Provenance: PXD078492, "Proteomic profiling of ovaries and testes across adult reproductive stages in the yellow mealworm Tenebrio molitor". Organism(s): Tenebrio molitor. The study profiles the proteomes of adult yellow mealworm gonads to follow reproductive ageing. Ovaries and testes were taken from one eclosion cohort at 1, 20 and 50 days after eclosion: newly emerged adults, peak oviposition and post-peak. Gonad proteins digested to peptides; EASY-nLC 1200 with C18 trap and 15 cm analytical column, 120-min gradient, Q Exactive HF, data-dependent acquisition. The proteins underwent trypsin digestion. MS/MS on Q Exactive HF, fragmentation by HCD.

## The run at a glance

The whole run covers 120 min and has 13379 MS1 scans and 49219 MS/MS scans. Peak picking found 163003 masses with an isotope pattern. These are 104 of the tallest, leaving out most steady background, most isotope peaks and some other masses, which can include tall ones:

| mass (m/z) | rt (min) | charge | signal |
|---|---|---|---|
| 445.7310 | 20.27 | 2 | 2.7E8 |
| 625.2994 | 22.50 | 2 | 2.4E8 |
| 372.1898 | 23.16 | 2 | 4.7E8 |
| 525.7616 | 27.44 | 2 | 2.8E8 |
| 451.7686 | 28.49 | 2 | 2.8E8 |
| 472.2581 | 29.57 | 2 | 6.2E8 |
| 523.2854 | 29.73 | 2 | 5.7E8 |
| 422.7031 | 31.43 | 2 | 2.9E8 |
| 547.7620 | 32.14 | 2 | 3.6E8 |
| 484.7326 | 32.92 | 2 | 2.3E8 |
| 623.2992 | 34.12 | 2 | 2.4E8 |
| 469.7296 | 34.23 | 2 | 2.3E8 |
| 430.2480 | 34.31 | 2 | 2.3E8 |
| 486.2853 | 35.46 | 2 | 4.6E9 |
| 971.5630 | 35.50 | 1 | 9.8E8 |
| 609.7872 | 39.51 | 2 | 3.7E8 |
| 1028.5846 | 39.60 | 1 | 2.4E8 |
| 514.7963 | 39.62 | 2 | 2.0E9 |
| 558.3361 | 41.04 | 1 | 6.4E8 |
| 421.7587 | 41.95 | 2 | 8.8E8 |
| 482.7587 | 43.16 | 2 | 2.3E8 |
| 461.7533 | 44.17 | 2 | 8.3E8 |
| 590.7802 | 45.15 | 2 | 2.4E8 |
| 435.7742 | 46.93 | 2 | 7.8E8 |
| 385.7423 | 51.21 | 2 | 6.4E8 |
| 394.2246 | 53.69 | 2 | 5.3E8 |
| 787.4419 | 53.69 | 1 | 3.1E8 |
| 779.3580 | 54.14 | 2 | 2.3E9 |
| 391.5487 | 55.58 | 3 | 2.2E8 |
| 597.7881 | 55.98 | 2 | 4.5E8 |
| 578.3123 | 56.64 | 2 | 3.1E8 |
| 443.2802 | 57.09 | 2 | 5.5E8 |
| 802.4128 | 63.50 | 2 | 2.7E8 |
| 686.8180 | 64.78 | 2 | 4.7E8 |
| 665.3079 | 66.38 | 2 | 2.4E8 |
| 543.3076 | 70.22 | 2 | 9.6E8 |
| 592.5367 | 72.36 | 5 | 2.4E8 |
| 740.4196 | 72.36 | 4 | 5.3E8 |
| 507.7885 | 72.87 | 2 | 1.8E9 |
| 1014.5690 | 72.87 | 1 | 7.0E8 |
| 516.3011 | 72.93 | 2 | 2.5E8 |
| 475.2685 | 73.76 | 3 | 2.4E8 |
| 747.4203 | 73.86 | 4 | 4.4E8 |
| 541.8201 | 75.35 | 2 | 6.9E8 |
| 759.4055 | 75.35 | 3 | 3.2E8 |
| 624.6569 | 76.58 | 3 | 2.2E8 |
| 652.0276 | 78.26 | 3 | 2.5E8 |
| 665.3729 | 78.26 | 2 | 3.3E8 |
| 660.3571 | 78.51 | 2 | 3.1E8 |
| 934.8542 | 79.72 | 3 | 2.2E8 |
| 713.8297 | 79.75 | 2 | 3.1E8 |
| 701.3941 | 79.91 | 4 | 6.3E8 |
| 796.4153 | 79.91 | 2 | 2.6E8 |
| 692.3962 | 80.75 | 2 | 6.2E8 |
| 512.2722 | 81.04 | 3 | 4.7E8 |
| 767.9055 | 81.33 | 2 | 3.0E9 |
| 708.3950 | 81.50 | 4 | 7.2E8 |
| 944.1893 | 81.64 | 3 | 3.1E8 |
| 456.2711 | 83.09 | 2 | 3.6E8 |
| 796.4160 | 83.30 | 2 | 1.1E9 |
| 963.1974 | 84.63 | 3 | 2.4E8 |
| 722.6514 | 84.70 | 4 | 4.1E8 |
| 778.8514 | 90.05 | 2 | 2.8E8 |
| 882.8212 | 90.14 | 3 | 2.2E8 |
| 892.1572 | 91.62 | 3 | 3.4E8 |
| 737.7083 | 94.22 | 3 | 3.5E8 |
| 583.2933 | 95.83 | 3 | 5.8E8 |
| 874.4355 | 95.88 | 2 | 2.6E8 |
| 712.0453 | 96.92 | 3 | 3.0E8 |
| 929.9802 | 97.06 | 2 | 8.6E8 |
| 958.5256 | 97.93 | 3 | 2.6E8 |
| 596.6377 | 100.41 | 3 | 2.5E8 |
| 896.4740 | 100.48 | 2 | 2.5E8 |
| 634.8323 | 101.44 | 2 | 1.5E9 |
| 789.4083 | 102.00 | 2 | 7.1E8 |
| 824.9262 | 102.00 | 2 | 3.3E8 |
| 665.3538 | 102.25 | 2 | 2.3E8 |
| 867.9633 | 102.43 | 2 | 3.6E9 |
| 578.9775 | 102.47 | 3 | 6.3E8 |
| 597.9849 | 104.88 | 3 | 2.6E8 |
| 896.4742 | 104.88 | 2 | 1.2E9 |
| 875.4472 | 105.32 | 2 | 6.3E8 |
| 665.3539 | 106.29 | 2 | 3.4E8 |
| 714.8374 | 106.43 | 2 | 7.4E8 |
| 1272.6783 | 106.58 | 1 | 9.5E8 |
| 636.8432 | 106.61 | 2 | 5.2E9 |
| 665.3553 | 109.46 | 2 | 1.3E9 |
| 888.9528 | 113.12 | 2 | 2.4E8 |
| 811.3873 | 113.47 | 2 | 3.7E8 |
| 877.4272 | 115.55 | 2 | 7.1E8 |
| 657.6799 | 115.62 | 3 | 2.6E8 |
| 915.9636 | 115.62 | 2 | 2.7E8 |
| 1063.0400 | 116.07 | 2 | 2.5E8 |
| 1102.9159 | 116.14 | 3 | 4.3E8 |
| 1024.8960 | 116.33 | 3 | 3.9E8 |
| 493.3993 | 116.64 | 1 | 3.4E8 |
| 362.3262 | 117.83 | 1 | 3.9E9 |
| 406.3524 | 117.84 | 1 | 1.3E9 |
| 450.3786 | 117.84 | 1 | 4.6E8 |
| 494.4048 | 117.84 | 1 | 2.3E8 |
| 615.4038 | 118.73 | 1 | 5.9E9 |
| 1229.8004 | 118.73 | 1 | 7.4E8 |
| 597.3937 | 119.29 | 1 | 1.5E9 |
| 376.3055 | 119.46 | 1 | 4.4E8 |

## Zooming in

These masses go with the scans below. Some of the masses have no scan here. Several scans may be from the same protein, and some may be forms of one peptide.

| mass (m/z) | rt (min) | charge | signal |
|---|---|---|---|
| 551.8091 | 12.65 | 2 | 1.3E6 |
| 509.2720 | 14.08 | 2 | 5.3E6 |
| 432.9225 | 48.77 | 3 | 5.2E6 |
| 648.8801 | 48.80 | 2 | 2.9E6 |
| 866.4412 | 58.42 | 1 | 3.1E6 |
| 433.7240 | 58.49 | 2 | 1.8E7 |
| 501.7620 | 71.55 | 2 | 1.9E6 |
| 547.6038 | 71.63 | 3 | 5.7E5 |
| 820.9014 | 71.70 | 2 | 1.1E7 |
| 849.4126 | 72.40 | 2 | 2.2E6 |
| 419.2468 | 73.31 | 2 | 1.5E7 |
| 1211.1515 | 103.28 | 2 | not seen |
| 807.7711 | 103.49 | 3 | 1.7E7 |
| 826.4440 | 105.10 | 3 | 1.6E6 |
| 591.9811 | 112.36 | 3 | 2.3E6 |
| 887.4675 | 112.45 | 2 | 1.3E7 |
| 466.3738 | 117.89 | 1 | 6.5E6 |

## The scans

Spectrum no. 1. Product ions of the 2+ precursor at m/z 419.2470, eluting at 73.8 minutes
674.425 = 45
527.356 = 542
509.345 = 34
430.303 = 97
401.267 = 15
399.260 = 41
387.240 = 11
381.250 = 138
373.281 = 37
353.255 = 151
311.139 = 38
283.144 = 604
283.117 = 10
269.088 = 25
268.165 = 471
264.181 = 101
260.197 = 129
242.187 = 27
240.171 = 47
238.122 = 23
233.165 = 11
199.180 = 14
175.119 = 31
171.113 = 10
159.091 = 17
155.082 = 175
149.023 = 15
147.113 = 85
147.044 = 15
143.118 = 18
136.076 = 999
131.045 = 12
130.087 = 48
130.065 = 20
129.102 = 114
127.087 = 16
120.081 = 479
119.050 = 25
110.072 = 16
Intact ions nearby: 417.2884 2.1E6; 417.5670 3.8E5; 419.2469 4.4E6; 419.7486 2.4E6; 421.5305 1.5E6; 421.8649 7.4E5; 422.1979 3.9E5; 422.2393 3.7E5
Fragment ions: 147.113 [y1], 260.197 [y2], 373.281 [y3], 430.303 [y4], 527.356 [y5], 264.181 [y5++], 674.425 [y6], 311.139 [b2], 129.102 [y1-H2O], 130.087 [y1-NH3], 242.187 [y2-H2O], 283.144 [a2], 127.087 [PG-CO internal], 143.118 [GL-CO internal], 155.082 [PG internal], 171.113 [GL internal], 268.165 [PGL internal], 381.250 [PGLL internal], 120.081 [Imm-F], 136.076 [Imm-Y]
ID: YFPGLLK
Match probability: 99%
From: Inorganic pyrophosphatase (GEV33_007880, A0A8J6LBJ7)

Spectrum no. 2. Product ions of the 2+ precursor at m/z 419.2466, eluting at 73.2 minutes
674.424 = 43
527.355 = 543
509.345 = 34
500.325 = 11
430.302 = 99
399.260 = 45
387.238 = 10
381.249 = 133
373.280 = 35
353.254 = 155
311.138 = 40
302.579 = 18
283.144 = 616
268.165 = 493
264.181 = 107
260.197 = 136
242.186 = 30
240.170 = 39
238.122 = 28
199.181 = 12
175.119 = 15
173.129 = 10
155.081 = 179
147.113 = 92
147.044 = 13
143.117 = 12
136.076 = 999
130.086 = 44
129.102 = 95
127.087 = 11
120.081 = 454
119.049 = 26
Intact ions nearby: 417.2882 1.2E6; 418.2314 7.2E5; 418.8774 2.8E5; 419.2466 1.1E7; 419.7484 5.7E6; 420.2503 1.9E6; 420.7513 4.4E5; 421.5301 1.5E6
Same precursor as scan 1. Shared peaks include that scan's b2, y1, y2, y3, y4, y5, y5++ and y6.
Fragment ions: 147.113 [y1], 260.197 [y2], 373.280 [y3], 430.302 [y4], 527.355 [y5], 264.181 [y5++], 674.424 [y6], 311.138 [b2], 129.102 [y1-H2O], 130.086 [y1-NH3], 242.186 [y2-H2O], 283.144 [a2], 127.087 [PG-CO internal], 155.081 [PG internal], 268.165 [PGL internal], 381.249 [PGLL internal], 120.081 [Imm-F], 136.076 [Imm-Y]
ID: YFPGLLK
Match probability: 99%
From: Inorganic pyrophosphatase (GEV33_007880, A0A8J6LBJ7)

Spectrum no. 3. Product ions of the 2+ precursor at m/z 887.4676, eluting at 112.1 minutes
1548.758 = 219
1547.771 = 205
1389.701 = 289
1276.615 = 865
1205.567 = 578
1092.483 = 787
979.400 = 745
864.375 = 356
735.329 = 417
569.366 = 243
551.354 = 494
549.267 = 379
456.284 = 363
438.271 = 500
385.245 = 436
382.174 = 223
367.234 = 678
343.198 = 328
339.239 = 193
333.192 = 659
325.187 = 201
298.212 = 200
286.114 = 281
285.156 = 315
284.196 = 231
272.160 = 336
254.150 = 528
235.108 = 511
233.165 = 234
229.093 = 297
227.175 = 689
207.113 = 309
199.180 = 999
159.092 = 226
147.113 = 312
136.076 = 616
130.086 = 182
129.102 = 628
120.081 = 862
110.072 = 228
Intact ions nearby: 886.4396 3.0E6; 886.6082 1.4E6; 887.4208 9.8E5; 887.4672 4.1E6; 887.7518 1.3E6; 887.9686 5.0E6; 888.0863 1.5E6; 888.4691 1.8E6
Fragment ions: 147.113 [y1], 333.192 [y2], 549.267 [y4], 735.329 [y6], 864.375 [y7], 979.400 [y8], 1092.483 [y9], 1205.567 [y10], 1276.615 [y11], 1389.701 [y12], 1547.771 [y14], 227.175 [b2], 284.196 [b3], 385.245 [b4], 569.366 [b6], 129.102 [y1-H2O], 130.086 [y1-NH3], 367.234 [b4-H2O], 551.354 [b6-H2O], 199.180 [a2], 254.150 [LGT-H2O internal], 272.160 [LGT internal], 298.212 [IAL internal], 343.198 [GTIA internal], 159.092 [Imm-W]
ID: ILGTIALIDEGETDWK
Match probability: 99%
From: Inorganic pyrophosphatase (GEV33_007880, A0A8J6LBJ7)

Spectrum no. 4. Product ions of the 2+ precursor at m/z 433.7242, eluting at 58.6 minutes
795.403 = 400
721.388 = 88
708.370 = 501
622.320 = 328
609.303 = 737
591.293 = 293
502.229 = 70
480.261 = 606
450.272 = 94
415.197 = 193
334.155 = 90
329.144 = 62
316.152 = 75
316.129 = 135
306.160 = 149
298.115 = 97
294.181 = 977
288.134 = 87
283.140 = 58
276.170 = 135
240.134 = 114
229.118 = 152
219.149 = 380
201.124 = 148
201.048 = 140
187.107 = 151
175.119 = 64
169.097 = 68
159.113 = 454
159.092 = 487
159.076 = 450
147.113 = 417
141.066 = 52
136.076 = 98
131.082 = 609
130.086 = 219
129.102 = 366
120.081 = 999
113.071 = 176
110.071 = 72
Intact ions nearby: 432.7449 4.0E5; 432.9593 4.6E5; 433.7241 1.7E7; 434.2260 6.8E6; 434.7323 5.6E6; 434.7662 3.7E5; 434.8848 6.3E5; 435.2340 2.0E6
Fragment ions: 147.113 [y1], 294.181 [y2], 480.261 [y3], 609.303 [y4], 708.370 [y5], 795.403 [y6], 159.076 [b2], 129.102 [y1-H2O], 130.086 [y1-NH3], 276.170 [y2-H2O], 591.293 [y4-H2O], 141.066 [b2-H2O], 240.134 [b3-H2O], 131.082 [a2], 159.113 [SV-CO internal], 169.097 [SV-H2O internal], 187.107 [SV internal], 201.124 [VE-CO internal], 229.118 [VE internal], 288.134 [EW-CO internal], 306.160 [WF-CO internal], 316.129 [EW internal], 316.152 [SVE internal], 334.155 [WF internal], 415.197 [VEW internal], 502.229 [SVEW internal], 120.081 [Imm-F], 159.092 [Imm-W]
ID: ASVEWFK
Match probability: 99%
From: Inorganic pyrophosphatase (GEV33_007880, A0A8J6LBJ7)

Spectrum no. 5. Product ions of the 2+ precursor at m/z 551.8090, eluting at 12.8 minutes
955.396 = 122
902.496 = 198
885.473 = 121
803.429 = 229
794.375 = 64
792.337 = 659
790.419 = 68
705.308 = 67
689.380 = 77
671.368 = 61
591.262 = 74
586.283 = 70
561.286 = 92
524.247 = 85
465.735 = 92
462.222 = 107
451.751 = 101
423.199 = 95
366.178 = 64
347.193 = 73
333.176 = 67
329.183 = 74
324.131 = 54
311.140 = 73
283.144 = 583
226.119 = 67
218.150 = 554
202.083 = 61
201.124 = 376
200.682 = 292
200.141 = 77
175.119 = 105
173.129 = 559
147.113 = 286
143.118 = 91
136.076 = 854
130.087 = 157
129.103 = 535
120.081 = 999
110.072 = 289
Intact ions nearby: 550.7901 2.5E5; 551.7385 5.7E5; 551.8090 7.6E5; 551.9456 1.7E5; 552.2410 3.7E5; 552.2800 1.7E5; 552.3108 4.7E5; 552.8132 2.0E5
Fragment ions: 147.113 [y1], 218.150 [y2], 333.176 [y3], 561.286 [y5], 689.380 [y6], 803.429 [y7], 902.496 [y8], 451.751 [y8++], 201.124 [b2], 671.368 [b6], 885.473 [b8], 129.103 [y1-H2O], 130.087 [y1-NH3], 200.141 [y2-H2O], 173.129 [a2]
ID: SLVNKEVDAK
Match probability: 99%
From: Inorganic pyrophosphatase (GEV33_007880, A0A8J6LBJ7)
Likely also present: FYSNEDEAK [z=2] - 311.140 [b2], 347.193 [y3], 462.222 [y4], 591.262 [y5], 705.308 [y6], 792.337 [y7], 955.396 [y8]

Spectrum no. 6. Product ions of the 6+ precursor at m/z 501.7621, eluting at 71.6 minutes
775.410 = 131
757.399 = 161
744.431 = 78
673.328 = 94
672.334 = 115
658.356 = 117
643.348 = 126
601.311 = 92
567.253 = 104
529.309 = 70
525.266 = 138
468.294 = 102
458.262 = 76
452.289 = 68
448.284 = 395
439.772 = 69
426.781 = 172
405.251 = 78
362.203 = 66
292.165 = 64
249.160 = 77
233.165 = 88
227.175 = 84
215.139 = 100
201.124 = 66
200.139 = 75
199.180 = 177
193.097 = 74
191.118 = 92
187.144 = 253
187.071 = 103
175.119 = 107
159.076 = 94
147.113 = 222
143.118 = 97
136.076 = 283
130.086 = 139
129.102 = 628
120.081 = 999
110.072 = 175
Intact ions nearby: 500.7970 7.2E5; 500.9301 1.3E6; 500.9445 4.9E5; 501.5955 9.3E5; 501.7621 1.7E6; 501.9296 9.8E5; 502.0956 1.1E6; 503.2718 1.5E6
Fragment ions: 147.113 [y1], 757.399 [y7], 405.251 [b3], 458.262 [b8++], 129.102 [y1-H2O], 130.086 [y1-NH3], 249.160 [a2], 110.072 [Imm-H], 120.081 [Imm-F], 136.076 [Imm-Y]
ID: IYKIPDGKPENQFAFNGEAKPASFAHK with an M+1 precursor
Match probability: 60%
From: Inorganic pyrophosphatase (GEV33_007880, A0A8J6LBJ7), if the peptide is right

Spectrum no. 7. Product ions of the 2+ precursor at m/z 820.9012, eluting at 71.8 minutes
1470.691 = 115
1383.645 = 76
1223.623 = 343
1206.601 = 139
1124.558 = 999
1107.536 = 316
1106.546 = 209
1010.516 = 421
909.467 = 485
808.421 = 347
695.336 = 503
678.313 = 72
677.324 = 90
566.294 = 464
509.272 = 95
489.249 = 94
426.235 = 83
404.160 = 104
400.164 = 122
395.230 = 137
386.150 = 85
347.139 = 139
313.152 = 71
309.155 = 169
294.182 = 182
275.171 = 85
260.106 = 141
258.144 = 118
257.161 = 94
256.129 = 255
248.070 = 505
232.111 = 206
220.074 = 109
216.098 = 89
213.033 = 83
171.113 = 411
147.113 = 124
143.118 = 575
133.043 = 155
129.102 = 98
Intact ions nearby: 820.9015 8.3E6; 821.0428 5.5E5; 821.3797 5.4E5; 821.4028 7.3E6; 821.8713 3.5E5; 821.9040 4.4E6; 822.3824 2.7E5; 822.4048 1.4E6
Fragment ions: 147.113 [y1], 294.182 [y2], 395.230 [y3], 509.272 [y4], 566.294 [y5], 695.336 [y6], 808.421 [y7], 909.467 [y8], 1010.516 [y9], 1124.558 [y10], 1223.623 [y11], 1383.645 [y12], 1470.691 [y13], 171.113 [b2], 258.144 [b3], 129.102 [y1-H2O], 677.324 [y6-H2O], 678.313 [y6-NH3], 1106.546 [y10-H2O], 1107.536 [y10-NH3], 1206.601 [y11-NH3], 400.164 [b4-H2O], 143.118 [a2], 216.098 [NT internal], 220.074 [SC[Carbamidomethyl]-CO internal], 232.111 [C[Carbamidomethyl]V-CO internal], 248.070 [SC[Carbamidomethyl] internal], 260.106 [C[Carbamidomethyl]V internal], 347.139 [SC[Carbamidomethyl]V internal], 133.043 [Imm-C(cam)]
ID: GISC[Carbamidomethyl]VNTTIEGNTFK
Match probability: 99%
From: Inorganic pyrophosphatase (GEV33_007880, A0A8J6LBJ7)

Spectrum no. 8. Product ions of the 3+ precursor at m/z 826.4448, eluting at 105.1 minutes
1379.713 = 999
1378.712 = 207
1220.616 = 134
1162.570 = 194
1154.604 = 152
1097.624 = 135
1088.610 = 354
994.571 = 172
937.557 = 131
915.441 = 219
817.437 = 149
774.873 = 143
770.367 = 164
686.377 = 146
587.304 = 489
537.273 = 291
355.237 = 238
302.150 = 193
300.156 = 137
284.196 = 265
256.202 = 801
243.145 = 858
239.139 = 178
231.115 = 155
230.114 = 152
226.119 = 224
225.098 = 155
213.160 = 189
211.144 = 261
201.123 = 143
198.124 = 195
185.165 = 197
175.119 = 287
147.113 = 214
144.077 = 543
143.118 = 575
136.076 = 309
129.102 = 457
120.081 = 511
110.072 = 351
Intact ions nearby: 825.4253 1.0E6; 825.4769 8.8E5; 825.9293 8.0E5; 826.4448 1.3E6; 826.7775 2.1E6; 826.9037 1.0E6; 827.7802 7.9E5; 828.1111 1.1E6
Fragment ions: 147.113 [y1], 587.304 [y5], 686.377 [y6], 915.441 [y8], 284.196 [b2], 355.237 [b3], 129.102 [y1-H2O], 143.118 [a1], 256.202 [a2], 300.156 [AID internal]
ID: [Carbamidomethyl]-LIAIDVKDPIAEQVNDVPDVEK
Match probability: 40%
From: Inorganic pyrophosphatase (GEV33_007880, A0A8J6LBJ7), if the peptide is right

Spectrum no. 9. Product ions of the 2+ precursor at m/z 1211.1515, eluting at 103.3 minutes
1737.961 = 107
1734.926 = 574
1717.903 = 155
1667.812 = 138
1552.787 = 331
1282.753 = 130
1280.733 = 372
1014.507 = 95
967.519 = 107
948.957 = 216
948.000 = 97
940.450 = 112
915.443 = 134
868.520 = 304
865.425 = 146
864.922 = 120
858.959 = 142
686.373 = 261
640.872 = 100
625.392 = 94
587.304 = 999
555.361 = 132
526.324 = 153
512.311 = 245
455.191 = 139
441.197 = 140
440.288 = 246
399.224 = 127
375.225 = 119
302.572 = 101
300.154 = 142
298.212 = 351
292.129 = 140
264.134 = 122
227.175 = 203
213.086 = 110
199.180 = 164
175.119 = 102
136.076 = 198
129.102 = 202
Fragment ions: 375.225 [y3], 587.304 [y5], 686.373 [y6], 915.443 [y8], 1014.507 [y9], 1552.787 [y14], 1667.812 [y15], 948.000 [y17++], 227.175 [b2], 298.212 [b3], 526.324 [b5], 625.392 [b6], 868.520 [b8], 1734.926 [b16], 129.102 [y1-H2O], 1717.903 [b16-NH3], 858.959 [b16-H2O++], 199.180 [a2], 213.086 [DP internal], 300.154 [AID internal], 399.224 [AIDV internal], 441.197 [PDVE internal]
ID: LIAIDVKDPIAEQVNDVPDVEK with an M+1 precursor
Match probability: 99%
From: Inorganic pyrophosphatase (GEV33_007880, A0A8J6LBJ7)

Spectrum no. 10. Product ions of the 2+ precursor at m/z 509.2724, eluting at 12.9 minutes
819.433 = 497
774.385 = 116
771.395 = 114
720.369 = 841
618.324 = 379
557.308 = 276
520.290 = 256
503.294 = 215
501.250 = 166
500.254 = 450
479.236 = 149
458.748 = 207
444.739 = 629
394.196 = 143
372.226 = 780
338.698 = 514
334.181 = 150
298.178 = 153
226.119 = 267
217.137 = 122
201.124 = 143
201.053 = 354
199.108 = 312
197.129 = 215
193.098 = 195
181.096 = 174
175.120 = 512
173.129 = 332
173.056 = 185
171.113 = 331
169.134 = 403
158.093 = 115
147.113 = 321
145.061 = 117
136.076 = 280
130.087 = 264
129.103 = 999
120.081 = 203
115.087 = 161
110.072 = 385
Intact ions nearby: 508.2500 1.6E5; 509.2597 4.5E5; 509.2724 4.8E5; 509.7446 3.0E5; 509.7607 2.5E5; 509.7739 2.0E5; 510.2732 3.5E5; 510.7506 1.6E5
Fragment ions: 147.113 [y1], 372.226 [y3], 557.308 [y5], 720.369 [y6], 819.433 [y7], 458.748 [y8++], 199.108 [b2], 298.178 [b3], 129.103 [y1-H2O], 130.087 [y1-NH3], 181.096 [b2-H2O], 500.254 [b5-H2O], 171.113 [a2], 136.076 [Imm-Y]
ID: TPVYGQPQK
Match probability: 99%
From: Inorganic pyrophosphatase (GEV33_007880, A0A8J6LBJ7)

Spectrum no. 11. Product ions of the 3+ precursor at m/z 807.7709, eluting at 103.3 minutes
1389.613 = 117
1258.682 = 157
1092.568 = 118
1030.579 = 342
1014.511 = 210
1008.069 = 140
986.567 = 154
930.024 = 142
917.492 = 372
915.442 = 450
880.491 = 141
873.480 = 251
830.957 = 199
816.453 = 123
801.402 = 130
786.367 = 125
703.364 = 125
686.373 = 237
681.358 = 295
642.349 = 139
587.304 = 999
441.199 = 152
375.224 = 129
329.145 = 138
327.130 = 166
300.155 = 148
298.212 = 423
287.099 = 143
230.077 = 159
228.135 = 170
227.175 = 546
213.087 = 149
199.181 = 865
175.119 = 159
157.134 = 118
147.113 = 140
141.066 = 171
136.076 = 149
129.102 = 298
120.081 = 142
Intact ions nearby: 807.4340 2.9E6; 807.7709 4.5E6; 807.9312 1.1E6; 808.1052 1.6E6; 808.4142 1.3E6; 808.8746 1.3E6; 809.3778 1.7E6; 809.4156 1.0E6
Fragment ions: 147.113 [y1], 375.224 [y3], 587.304 [y5], 686.373 [y6], 801.402 [y7], 915.442 [y8], 1014.511 [y9], 227.175 [b2], 298.212 [b3], 129.102 [y1-H2O], 199.181 [a2], 213.087 [DP internal], 228.135 [QV internal], 230.077 [ND internal], 300.155 [AID internal], 329.145 [AEQ internal], 441.199 [PDVE internal]
ID: LIAIDVKDPIAEQVNDVPDVEK with an M+1 precursor
Match probability: 90%
From: Inorganic pyrophosphatase (GEV33_007880, A0A8J6LBJ7)

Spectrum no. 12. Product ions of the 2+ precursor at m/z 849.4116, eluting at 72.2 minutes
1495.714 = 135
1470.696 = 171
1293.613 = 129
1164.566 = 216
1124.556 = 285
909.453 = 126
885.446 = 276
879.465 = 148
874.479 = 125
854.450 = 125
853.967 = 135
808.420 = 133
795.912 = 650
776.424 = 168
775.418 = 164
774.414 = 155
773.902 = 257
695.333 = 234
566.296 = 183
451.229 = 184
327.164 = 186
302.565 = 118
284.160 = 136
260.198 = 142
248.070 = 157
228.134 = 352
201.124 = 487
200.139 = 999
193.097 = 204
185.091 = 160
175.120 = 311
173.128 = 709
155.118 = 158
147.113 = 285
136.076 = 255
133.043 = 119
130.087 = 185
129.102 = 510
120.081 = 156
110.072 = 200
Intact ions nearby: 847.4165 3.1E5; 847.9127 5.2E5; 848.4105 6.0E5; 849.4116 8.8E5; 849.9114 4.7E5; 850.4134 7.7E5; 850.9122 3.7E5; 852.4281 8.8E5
Against scan 7, the neutral mass is about 57.02 Da heavier. The peaks in common include that scan's y1, y5, y6, y7, y8, y10 and y13. Shifted by that mass: that scan's b2 to 228.134.
Fragment ions: 147.113 [y1], 566.296 [y5], 695.333 [y6], 808.420 [y7], 909.453 [y8], 1124.556 [y10], 1470.696 [y13], 228.134 [b2], 129.102 [y1-H2O], 130.087 [y1-NH3], 200.139 [a2], 120.081 [Imm-F], 133.043 [Imm-C(cam)]
ID: [Carbamidomethyl]-GISC[Carbamidomethyl]VNTTIEGNTFK
Match probability: 65%
From: Inorganic pyrophosphatase (GEV33_007880, A0A8J6LBJ7), if the peptide is right

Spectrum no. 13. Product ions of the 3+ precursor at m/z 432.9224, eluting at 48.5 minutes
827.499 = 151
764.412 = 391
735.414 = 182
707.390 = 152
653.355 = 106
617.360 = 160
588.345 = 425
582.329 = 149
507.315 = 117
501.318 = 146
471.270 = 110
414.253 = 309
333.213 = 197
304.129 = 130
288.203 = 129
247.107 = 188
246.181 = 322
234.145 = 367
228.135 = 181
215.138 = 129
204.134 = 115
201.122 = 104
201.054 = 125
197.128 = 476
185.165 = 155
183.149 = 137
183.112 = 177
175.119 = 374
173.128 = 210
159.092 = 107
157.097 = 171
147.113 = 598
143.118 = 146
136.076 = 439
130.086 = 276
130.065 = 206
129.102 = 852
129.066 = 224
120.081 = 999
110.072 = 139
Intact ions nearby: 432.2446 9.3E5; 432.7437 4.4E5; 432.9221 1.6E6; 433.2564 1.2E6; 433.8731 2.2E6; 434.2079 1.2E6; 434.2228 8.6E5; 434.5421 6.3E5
Fragment ions: 147.113 [y1], 246.181 [y2], 617.360 [y5], 827.499 [y7], 414.253 [y7++], 471.270 [y8++], 129.102 [y1-H2O], 130.086 [y1-NH3], 215.138 [a2]
ID: EILNPIKQDVK
Match probability: 90%
From: Inorganic pyrophosphatase (GEV33_007880, A0A8J6LBJ7)

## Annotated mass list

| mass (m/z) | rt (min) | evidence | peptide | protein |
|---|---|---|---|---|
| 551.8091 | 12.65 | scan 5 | SLVNKEVDAK | Inorganic pyrophosphatase (A0A8J6LBJ7) |
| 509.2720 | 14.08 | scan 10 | TPVYGQPQK | Inorganic pyrophosphatase (A0A8J6LBJ7) |
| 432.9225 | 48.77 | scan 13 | EILNPIKQDVK | Inorganic pyrophosphatase (A0A8J6LBJ7) |
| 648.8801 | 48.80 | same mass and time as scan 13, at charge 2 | EILNPIKQDVK | Inorganic pyrophosphatase (A0A8J6LBJ7) |
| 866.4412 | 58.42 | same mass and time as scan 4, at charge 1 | ASVEWFK | Inorganic pyrophosphatase (A0A8J6LBJ7) |
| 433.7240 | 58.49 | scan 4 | ASVEWFK | Inorganic pyrophosphatase (A0A8J6LBJ7) |
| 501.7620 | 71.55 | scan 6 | IYKIPDGKPENQFAFNGEAKPASFAHK with an M+1 precursor (uncertain) | Inorganic pyrophosphatase (A0A8J6LBJ7), if the peptide is right |
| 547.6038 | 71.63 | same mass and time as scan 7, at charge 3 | GISC[Carbamidomethyl]VNTTIEGNTFK | Inorganic pyrophosphatase (A0A8J6LBJ7) |
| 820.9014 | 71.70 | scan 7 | GISC[Carbamidomethyl]VNTTIEGNTFK | Inorganic pyrophosphatase (A0A8J6LBJ7) |
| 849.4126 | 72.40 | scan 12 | [Carbamidomethyl]-GISC[Carbamidomethyl]VNTTIEGNTFK (uncertain) | Inorganic pyrophosphatase (A0A8J6LBJ7), if the peptide is right |
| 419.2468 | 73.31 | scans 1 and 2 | YFPGLLK | Inorganic pyrophosphatase (A0A8J6LBJ7) |
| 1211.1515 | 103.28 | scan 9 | LIAIDVKDPIAEQVNDVPDVEK with an M+1 precursor | Inorganic pyrophosphatase (A0A8J6LBJ7) |
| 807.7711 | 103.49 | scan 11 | LIAIDVKDPIAEQVNDVPDVEK with an M+1 precursor | Inorganic pyrophosphatase (A0A8J6LBJ7) |
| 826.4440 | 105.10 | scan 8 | [Carbamidomethyl]-LIAIDVKDPIAEQVNDVPDVEK (only a guess) | Inorganic pyrophosphatase (A0A8J6LBJ7), if the peptide is right |
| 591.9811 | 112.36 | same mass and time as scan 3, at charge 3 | ILGTIALIDEGETDWK | Inorganic pyrophosphatase (A0A8J6LBJ7) |
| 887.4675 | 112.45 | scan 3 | ILGTIALIDEGETDWK | Inorganic pyrophosphatase (A0A8J6LBJ7) |
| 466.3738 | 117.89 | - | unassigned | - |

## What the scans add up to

- Scans 1, 2, 3, 4, 5, 7, 9, 10, 11 and 13: 8 peptides of Inorganic pyrophosphatase (GEV33_007880, A0A8J6LBJ7). These scans cover residues 19-29, 95-146, 184-208 and 221-229 of its 450 residues. Scans 6, 8 and 12 may belong here too.